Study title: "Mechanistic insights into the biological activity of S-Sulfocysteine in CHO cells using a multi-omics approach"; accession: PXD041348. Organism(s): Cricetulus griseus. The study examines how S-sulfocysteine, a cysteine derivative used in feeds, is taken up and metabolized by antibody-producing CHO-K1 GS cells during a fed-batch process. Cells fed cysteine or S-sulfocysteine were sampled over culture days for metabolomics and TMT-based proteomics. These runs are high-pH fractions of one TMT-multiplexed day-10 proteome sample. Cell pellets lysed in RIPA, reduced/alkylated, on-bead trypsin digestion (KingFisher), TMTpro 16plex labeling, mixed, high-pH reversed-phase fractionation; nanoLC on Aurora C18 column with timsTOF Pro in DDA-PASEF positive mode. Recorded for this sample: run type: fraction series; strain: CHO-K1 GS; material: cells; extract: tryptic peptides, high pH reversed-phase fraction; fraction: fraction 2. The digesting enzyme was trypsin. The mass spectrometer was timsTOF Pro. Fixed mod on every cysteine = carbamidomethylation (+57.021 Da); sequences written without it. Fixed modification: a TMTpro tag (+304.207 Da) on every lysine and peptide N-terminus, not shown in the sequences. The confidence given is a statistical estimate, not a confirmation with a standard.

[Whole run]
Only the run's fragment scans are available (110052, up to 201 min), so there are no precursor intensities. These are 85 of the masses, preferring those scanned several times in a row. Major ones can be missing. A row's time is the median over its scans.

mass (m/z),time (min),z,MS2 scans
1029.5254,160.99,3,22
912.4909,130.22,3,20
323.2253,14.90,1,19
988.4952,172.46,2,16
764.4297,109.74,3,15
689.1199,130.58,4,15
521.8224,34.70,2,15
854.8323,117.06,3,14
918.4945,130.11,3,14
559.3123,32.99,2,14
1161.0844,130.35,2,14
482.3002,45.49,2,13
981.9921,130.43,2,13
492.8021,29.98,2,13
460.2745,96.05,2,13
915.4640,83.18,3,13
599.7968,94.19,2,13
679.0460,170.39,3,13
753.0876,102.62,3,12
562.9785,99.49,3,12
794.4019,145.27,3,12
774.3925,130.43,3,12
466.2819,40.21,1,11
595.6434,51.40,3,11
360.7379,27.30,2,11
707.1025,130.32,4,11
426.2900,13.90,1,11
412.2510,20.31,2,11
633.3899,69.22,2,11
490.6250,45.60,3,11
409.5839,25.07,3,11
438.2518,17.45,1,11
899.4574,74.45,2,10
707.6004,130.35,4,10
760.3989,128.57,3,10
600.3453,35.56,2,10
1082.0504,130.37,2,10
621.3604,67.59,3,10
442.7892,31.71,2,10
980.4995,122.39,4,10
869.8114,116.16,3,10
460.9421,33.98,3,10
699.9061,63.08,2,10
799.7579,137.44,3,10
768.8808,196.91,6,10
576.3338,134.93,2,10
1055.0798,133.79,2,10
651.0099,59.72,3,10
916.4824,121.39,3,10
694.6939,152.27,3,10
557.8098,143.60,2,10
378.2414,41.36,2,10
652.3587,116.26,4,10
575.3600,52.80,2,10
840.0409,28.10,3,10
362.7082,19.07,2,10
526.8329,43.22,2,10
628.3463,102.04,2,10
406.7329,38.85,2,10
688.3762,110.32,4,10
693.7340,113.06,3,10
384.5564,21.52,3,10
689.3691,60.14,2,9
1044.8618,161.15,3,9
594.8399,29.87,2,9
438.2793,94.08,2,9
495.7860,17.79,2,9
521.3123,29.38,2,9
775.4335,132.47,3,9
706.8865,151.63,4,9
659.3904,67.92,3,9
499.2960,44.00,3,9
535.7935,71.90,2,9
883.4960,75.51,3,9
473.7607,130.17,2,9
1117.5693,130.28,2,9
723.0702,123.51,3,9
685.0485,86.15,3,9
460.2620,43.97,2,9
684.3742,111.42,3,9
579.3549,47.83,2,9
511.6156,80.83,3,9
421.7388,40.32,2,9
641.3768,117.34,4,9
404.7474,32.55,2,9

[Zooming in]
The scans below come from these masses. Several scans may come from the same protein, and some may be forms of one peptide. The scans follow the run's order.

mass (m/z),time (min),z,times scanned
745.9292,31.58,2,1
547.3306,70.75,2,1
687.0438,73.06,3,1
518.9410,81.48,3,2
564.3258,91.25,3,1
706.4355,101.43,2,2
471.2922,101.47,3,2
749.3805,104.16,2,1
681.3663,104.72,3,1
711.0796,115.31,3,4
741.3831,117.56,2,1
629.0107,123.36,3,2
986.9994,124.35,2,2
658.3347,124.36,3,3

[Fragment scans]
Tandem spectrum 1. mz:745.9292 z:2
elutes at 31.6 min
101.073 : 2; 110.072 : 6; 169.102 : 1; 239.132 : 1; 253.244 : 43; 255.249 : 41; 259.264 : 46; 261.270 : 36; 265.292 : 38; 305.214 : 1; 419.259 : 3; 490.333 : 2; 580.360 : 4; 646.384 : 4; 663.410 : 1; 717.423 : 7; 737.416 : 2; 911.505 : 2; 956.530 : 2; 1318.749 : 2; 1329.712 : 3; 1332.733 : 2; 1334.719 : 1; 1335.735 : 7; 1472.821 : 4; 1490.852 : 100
Peak annotations: 580.360 y2 | 717.423 y3 | 419.259 b1 | 646.384 b3 | 911.505 b5 | 490.333 a2 | 737.416 p-NH3++ | 1490.852 p | 110.072 Imm-H | 305.214 cleaved tag
Ranking:
1) NVQQHEK, 0.90

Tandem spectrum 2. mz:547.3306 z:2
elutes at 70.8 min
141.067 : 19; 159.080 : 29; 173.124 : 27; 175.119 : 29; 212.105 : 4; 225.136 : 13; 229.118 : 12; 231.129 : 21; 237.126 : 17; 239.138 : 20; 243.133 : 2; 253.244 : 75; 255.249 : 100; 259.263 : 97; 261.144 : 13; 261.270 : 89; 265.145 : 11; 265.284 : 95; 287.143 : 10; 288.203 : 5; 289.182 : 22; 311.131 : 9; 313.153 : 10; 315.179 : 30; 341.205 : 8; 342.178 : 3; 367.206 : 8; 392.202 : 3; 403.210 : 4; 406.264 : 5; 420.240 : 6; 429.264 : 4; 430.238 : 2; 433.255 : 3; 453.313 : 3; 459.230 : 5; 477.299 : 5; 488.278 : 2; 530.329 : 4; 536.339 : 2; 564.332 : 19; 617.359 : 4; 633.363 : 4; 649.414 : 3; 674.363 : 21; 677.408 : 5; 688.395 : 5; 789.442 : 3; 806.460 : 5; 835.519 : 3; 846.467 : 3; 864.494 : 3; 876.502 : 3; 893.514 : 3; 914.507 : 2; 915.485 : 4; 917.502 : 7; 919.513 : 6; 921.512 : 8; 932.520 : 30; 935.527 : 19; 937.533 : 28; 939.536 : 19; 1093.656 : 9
Peak annotations: 175.119 y1 | 288.203 y2 | 530.329 y4 | 617.359 y5 | 688.395 y6 | 406.264 b1 | 477.299 b2 | 564.332 b3 | 677.408 b4 | 806.460 b5 | 536.339 a3 | 1093.656 p
Ranking:
1) TASIELR, 0.85

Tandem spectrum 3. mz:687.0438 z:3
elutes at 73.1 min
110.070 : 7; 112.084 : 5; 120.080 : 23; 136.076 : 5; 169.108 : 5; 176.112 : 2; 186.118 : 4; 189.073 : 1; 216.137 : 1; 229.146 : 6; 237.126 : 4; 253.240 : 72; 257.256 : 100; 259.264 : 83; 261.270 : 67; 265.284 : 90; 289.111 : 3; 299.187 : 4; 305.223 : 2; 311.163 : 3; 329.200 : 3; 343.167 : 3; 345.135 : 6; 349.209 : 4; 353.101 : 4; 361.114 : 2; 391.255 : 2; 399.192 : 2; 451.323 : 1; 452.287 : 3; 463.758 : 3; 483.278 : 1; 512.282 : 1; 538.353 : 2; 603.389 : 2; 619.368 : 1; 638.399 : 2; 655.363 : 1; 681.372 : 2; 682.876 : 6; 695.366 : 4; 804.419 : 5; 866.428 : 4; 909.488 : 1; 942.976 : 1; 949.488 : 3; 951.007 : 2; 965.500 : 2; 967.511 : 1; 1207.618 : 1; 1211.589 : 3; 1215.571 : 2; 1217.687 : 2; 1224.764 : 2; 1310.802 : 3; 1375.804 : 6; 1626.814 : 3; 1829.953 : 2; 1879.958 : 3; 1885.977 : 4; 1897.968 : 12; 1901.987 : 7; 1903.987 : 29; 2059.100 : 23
Peak annotations: 451.323 y1 | 538.353 y2 | 682.876 y10++ | 804.419 y12++ | 452.287 b1 | 695.366 b3 | 866.428 b5 | 965.500 b6 | 681.372 p-NH3+++ | 2059.100 p | 120.080 Imm-F
Ranking:
1) FQDGNVEGDRVSK, 0.90

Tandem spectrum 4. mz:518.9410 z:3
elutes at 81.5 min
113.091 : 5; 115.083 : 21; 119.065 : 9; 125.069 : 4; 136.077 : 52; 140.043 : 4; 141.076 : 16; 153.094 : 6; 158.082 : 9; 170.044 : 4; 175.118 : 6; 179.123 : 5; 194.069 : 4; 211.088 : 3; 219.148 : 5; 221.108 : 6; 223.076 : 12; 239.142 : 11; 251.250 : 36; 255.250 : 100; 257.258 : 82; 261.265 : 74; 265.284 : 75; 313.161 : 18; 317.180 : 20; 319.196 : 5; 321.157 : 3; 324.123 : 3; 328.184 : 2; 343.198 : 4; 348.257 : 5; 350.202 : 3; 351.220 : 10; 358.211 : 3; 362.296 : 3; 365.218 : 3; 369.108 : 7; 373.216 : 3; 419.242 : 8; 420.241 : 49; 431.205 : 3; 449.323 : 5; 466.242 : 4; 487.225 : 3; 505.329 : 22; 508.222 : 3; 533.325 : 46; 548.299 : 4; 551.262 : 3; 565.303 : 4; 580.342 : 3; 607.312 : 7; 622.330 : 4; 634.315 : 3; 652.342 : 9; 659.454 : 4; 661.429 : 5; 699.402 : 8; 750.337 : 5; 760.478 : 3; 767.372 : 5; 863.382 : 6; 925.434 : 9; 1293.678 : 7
Peak annotations: 175.118 y1 | 466.242 y3 | 565.303 y4 | 652.342 y5 | 767.372 y6 | 925.434 y8 | 420.241 b1 | 533.325 b2 | 321.157 y2-NH3 | 750.337 y6-NH3 | 699.402 b4-H2O | 505.329 a2 | 136.077 Imm-Y
Ranking:
1) DLPSADSVQYR, 0.99

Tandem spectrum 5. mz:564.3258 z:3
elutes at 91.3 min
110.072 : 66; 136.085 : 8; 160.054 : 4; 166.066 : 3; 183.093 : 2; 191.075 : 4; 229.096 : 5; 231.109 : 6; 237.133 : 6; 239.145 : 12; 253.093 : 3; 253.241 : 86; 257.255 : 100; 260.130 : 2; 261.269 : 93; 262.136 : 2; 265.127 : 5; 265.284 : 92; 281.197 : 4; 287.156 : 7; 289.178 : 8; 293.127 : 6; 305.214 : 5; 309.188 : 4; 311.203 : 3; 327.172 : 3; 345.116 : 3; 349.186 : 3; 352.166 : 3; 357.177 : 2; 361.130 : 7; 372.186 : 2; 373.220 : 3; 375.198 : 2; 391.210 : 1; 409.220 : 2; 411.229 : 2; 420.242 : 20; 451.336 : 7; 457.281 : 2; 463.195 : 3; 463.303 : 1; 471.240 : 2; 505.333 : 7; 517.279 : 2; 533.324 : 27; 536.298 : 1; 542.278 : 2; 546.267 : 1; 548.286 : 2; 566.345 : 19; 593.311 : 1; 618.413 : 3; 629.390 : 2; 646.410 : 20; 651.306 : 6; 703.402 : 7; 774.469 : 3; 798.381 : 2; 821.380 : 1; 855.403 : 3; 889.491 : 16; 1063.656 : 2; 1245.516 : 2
Peak annotations: 566.345 y2 | 703.402 y3 | 420.242 b1 | 533.324 b2 | 646.410 b3 | 774.469 b4 | 889.491 b5 | 505.333 a2 | 618.413 a3 | 357.177 int. LQD | 110.072 Imm-H | 305.214 cleaved tag
Ranking:
1) DLLQDVHDK, 0.99

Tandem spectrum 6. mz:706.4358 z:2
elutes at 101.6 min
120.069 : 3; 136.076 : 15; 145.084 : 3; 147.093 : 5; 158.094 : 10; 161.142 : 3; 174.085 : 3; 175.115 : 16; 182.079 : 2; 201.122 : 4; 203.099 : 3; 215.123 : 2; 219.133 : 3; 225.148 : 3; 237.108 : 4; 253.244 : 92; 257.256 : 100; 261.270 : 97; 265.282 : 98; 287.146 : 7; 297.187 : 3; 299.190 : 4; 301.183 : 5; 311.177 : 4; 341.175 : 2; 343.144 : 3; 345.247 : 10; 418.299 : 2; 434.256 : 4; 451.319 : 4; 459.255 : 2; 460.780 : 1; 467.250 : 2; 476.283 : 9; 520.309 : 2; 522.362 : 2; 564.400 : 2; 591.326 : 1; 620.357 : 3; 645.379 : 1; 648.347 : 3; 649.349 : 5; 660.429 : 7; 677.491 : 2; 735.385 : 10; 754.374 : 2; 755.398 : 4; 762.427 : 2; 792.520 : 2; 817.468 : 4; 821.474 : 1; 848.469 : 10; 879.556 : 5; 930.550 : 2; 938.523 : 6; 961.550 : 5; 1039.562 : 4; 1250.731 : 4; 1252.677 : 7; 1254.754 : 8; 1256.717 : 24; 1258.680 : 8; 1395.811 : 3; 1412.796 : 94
Peak annotations: 451.319 y1 | 564.400 y2 | 677.491 y3 | 792.520 y4 | 879.556 y5 | 434.256 b1 | 620.357 b3 | 735.385 b4 | 848.469 b5 | 961.550 b6
Ranking:
1) EVSDLIK, 0.90
Apparently also in the isolation window: LLEYDTVTR (2+), giving 476.283 y4 | 660.429 b3 | 754.374 y6 | 1039.562 b6

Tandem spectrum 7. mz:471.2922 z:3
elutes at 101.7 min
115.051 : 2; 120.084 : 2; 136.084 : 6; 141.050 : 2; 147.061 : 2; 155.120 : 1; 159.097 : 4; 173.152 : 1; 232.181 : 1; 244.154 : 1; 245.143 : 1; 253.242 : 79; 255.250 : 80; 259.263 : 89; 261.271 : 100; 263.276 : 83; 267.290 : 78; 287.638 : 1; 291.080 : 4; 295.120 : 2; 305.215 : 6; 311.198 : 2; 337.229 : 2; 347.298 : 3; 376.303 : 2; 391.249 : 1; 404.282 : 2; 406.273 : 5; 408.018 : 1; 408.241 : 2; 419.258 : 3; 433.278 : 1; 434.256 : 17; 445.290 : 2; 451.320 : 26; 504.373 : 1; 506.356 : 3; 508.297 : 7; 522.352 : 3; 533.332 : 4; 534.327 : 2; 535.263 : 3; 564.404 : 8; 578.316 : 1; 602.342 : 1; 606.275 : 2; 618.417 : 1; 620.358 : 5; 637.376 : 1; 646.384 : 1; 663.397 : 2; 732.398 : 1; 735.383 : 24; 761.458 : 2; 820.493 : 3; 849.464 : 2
Same neutral mass as scan 6, at another charge and at about the same time. The peaks in common include scan 6's b1, b3, b4, y1 and y2.
Peak annotations: 451.320 y1 | 564.404 y2 | 434.256 b1 | 620.358 b3 | 735.383 b4 | 602.342 b3-H2O | 305.215 cleaved tag
Ranking:
1) EVSDLIK, 0.90

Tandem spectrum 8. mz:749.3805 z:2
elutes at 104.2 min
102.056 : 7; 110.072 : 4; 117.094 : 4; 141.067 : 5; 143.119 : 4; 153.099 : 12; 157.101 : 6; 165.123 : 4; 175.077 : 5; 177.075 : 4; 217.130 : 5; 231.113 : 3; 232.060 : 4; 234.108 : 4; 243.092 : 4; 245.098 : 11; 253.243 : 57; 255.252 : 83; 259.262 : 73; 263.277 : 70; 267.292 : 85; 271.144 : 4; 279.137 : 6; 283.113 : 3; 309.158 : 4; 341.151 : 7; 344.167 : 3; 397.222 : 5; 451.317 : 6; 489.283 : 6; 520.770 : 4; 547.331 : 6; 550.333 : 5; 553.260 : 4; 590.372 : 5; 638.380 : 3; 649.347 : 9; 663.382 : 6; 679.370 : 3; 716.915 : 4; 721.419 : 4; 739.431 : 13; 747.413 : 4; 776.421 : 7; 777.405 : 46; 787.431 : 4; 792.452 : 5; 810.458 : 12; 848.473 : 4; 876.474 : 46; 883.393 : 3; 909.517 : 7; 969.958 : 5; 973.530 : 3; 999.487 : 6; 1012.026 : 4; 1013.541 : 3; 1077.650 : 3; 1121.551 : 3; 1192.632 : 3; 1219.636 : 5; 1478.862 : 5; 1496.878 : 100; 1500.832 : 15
Peak annotations: none made
Ranking: no confident match

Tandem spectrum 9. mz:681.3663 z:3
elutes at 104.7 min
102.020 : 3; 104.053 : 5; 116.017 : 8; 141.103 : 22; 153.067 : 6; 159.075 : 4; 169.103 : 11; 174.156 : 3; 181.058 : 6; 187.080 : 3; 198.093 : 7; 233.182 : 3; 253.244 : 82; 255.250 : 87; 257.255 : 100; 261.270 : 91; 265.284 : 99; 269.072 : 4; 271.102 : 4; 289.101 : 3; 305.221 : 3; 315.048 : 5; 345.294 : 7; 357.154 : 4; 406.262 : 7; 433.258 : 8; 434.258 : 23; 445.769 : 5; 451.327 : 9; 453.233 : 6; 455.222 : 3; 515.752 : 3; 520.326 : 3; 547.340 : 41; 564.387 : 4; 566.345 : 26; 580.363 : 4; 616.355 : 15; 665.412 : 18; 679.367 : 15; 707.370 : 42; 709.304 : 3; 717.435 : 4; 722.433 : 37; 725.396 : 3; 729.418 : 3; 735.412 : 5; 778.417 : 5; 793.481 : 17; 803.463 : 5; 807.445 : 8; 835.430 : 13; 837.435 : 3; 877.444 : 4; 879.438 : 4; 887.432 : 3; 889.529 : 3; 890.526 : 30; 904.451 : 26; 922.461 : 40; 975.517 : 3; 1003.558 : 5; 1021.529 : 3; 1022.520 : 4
Peak annotations: 566.345 y2 | 665.412 y3 | 722.433 y4 | 793.481 y5 | 890.526 y6 | 445.769 y6++ | 434.258 b1 | 547.340 b2 | 707.370 b3 | 835.430 b4 | 922.461 b5 | 1021.529 b6 | 1003.558 y7-H2O | 904.451 b5-H2O | 406.262 a1 | 679.367 a3 | 104.053 Imm-M
Ranking:
1) ELCQSVMPAGVDK, 0.99

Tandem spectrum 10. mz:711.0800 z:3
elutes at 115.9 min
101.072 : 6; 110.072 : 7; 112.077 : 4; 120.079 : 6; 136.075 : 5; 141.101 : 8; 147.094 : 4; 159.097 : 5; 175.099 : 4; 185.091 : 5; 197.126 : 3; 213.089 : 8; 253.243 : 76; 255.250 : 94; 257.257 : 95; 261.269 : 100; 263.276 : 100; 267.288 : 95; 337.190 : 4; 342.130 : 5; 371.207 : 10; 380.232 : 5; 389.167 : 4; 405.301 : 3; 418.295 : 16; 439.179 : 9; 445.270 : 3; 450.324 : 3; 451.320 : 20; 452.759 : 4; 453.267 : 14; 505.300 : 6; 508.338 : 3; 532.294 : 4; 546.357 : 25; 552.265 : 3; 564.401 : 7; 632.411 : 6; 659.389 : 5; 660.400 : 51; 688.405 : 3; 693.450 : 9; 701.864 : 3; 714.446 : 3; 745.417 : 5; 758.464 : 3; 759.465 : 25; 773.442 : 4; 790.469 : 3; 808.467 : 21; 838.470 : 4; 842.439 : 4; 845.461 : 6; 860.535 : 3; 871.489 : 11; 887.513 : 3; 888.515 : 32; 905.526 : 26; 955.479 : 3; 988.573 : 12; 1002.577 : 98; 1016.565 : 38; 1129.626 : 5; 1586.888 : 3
Peak annotations: 451.320 y1 | 564.401 y2 | 693.450 y3 | 808.467 y4 | 905.526 y5 | 453.267 y5++ | 1002.577 y6 | 418.295 b1 | 546.357 b2 | 660.400 b3 | 759.465 b4 | 888.515 b5 | 1016.565 b6 | 790.469 y4-H2O | 887.513 y5-H2O | 871.489 b5-NH3 | 632.411 a3 | 988.573 a6 | 342.130 int. PDE | 439.179 int. PPDE | 552.265 int. PPDEI | 101.072 Imm-Q
Ranking:
1) LQNVEQLPPDEIK, 0.99

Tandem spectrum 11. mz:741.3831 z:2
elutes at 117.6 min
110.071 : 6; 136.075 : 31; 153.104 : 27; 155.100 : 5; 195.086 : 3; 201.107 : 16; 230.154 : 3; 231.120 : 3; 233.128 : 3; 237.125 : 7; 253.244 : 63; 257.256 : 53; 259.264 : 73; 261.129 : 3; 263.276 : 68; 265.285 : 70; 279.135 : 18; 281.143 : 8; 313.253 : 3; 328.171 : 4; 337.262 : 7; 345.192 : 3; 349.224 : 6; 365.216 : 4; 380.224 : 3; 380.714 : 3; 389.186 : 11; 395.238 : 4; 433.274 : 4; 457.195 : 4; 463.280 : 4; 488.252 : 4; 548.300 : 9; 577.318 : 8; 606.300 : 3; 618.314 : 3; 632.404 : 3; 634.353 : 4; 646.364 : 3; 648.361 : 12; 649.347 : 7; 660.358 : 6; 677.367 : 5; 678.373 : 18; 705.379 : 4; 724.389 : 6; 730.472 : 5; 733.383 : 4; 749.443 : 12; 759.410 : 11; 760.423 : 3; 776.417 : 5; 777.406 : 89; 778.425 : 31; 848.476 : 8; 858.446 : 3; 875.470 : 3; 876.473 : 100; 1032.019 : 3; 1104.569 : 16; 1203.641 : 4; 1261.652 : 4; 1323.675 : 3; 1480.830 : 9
Peak annotations: 279.135 y2 | 606.300 y5 | 433.274 b1 | 548.300 b2 | 649.347 b3 | 777.406 b4 | 876.473 b5 | 1104.569 b7 | 1203.641 b8 | 848.476 a5 | 328.171 int. VPM | 136.075 Imm-Y
Ranking:
1) QDTQVPMVPY, 0.99

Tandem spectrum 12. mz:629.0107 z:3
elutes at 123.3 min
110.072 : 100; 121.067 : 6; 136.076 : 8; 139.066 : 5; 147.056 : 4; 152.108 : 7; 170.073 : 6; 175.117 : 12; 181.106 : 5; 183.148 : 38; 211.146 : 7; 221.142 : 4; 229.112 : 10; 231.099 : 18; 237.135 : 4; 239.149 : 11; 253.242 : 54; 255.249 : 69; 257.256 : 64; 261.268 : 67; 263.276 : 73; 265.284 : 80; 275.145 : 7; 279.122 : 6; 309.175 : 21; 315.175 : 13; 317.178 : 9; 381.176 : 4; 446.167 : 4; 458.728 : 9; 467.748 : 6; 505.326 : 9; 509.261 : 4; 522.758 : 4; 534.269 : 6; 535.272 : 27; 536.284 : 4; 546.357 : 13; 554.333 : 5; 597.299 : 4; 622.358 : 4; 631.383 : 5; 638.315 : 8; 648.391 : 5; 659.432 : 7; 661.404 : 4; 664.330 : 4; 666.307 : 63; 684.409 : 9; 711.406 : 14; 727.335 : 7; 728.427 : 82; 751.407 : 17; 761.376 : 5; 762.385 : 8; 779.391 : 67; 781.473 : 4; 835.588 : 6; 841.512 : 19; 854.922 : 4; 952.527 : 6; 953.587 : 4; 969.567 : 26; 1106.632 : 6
Peak annotations: 175.117 y1 | 631.383 y5 | 728.427 y6 | 841.512 y7 | 969.567 y8 | 1106.632 y9 | 535.272 b2 | 666.307 b3 | 779.391 b4 | 458.728 b5++ | 522.758 b6++ | 711.406 y6-NH3 | 761.376 b4-H2O | 638.315 a3 | 110.072 Imm-H
Ranking:
1) DDMIHQLPLLTER, 0.99

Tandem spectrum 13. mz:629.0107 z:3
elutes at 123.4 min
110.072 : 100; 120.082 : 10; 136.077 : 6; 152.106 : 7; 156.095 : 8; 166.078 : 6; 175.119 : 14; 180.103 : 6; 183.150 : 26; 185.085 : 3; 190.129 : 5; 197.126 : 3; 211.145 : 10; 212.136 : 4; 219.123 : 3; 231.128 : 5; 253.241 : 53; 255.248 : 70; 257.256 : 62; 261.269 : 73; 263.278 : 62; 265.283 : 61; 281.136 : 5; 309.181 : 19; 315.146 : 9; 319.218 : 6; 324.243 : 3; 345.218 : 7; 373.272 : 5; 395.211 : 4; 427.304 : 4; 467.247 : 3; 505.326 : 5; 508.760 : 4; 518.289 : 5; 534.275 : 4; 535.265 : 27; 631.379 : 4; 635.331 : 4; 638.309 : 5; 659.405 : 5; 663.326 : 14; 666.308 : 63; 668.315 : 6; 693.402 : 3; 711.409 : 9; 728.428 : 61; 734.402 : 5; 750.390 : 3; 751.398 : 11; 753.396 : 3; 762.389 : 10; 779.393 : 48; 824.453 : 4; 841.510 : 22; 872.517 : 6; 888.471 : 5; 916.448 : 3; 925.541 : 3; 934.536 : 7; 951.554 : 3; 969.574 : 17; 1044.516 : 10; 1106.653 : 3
The same precursor as scan 12 and at about the same time. The peaks in common include that scan's b3, b4, y1, y5, y6, y7, y8 and y9.
Peak annotations: 175.119 y1 | 518.289 y4 | 631.379 y5 | 728.428 y6 | 841.510 y7 | 969.574 y8 | 1106.653 y9 | 535.265 b2 | 666.308 b3 | 779.393 b4 | 916.448 b5 | 1044.516 b6 | 711.409 y6-NH3 | 951.554 y8-H2O | 638.309 a3 | 751.398 a4 | 110.072 Imm-H
Ranking:
1) DDMIHQLPLLTER, 0.99

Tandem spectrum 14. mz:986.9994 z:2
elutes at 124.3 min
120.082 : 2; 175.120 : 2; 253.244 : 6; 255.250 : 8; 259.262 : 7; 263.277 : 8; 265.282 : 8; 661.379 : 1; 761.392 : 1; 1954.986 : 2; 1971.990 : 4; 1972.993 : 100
Peak annotations: 175.120 y1 | 761.392 y6 | 661.379 b3 | 1972.993 p | 120.082 Imm-F
Ranking:
1) LQDSFSTEPNLDFR, 0.60

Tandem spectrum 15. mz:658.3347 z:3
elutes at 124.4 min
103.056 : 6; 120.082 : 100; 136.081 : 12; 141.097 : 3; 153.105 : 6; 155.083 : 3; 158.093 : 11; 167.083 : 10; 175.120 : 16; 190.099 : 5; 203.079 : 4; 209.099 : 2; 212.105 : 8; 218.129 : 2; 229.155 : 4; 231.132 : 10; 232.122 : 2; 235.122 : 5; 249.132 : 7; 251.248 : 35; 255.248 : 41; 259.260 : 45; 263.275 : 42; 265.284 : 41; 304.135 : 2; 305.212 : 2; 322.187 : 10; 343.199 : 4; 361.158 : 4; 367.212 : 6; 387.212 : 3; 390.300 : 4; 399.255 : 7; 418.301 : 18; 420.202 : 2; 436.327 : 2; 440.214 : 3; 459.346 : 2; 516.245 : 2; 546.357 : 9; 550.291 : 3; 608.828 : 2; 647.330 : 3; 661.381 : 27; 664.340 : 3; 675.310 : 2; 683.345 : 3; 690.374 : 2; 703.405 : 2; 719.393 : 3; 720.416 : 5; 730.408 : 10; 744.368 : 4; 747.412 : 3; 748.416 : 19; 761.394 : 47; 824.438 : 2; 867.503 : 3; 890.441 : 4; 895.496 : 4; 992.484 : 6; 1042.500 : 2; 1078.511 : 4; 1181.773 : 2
Peak annotations: 175.120 y1 | 322.187 y2 | 550.291 y4 | 664.340 y5 | 761.394 y6 | 890.441 y7 | 1078.511 y9 | 418.301 b1 | 546.357 b2 | 661.381 b3 | 748.416 b4 | 895.496 b5 | 158.093 y1-NH3 | 744.368 y6-NH3 | 730.408 b4-H2O | 390.300 a1 | 720.416 a4 | 212.105 int. PN | 440.214 int. PNLD | 120.082 Imm-F | 305.212 cleaved tag
Ranking:
1) LQDSFSTEPNLDFR, 0.99

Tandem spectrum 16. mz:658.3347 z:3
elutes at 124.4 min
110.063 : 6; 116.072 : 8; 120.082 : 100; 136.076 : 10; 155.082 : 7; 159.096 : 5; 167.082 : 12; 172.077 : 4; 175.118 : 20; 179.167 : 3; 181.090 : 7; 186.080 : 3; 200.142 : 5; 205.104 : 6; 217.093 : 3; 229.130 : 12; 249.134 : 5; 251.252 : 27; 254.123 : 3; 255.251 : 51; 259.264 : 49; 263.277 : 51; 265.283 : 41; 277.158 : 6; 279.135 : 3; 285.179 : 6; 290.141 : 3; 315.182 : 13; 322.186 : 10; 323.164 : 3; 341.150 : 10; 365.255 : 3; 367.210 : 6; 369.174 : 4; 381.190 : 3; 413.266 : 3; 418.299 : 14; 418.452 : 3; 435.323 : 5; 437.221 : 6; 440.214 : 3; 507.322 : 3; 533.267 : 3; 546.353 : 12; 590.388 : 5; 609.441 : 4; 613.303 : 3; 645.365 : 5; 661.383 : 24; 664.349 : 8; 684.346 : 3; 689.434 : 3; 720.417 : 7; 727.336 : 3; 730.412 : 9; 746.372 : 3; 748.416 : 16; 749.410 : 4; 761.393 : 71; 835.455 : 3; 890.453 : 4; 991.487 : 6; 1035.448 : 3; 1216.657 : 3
Same precursor as scan 15 and at about the same time. The peaks in common include that scan's b2, b3, b4, y1, y2, y5, y6 and y7.
Peak annotations: 175.118 y1 | 322.186 y2 | 437.221 y3 | 664.349 y5 | 761.393 y6 | 890.453 y7 | 991.487 y8 | 613.303 y10++ | 418.299 b1 | 546.353 b2 | 661.383 b3 | 748.416 b4 | 533.267 y4-NH3 | 730.412 b4-H2O | 720.417 a4 | 440.214 int. PNLD | 120.082 Imm-F
Ranking:
1) LQDSFSTEPNLDFR, 0.99

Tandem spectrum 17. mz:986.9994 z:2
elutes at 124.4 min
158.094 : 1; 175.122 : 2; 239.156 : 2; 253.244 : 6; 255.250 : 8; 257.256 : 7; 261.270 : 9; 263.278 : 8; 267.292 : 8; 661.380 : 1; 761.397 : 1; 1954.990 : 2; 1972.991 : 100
The same neutral mass as scan 15, at another charge and at about the same time. Recurring here: scan 15's b3, y1 and y6.
Peak annotations: 175.122 y1 | 761.397 y6 | 661.380 b3 | 158.094 y1-NH3 | 1972.991 p
Ranking:
1) LQDSFSTEPNLDFR, 0.60

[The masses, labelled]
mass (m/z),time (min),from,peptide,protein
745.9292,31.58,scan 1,NVQQHEK,Nup205
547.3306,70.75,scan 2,TASIELR,Nup205
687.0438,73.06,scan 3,FQDGNVEGDRVSK,Nup205
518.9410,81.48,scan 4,DLPSADSVQYR,Nup205
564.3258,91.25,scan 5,DLLQDVHDK,Nup205
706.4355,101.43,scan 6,EVSDLIK,Nup205
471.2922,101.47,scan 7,EVSDLIK,Nup205
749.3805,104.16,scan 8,unknown,-
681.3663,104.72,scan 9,ELCQSVMPAGVDK,Nup205
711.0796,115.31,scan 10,LQNVEQLPPDEIK,Nup205
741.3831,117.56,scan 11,QDTQVPMVPY,Nup205
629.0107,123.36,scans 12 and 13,DDMIHQLPLLTER,Nup205
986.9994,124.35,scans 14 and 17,LQDSFSTEPNLDFR (uncertain),"Nup205, if the peptide is right"
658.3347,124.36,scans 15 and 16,LQDSFSTEPNLDFR,Nup205

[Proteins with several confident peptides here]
- Scans 1, 2, 3, 4, 5, 6, 7, 9, 10, 11, 12, 13, 15 and 16: 11 peptides of Nuclear pore complex protein Nup205 isoform X3 (Nup205, A0A9J7F4N1). These scans cover residues 60-66, 216-222, 292-304, 572-582, 1119-1125, 1313-1321, 1733-1745, 1797-1806, 1840-1865 and 1936-1949 of its 2012 residues. Scans 14 and 17 may belong here too.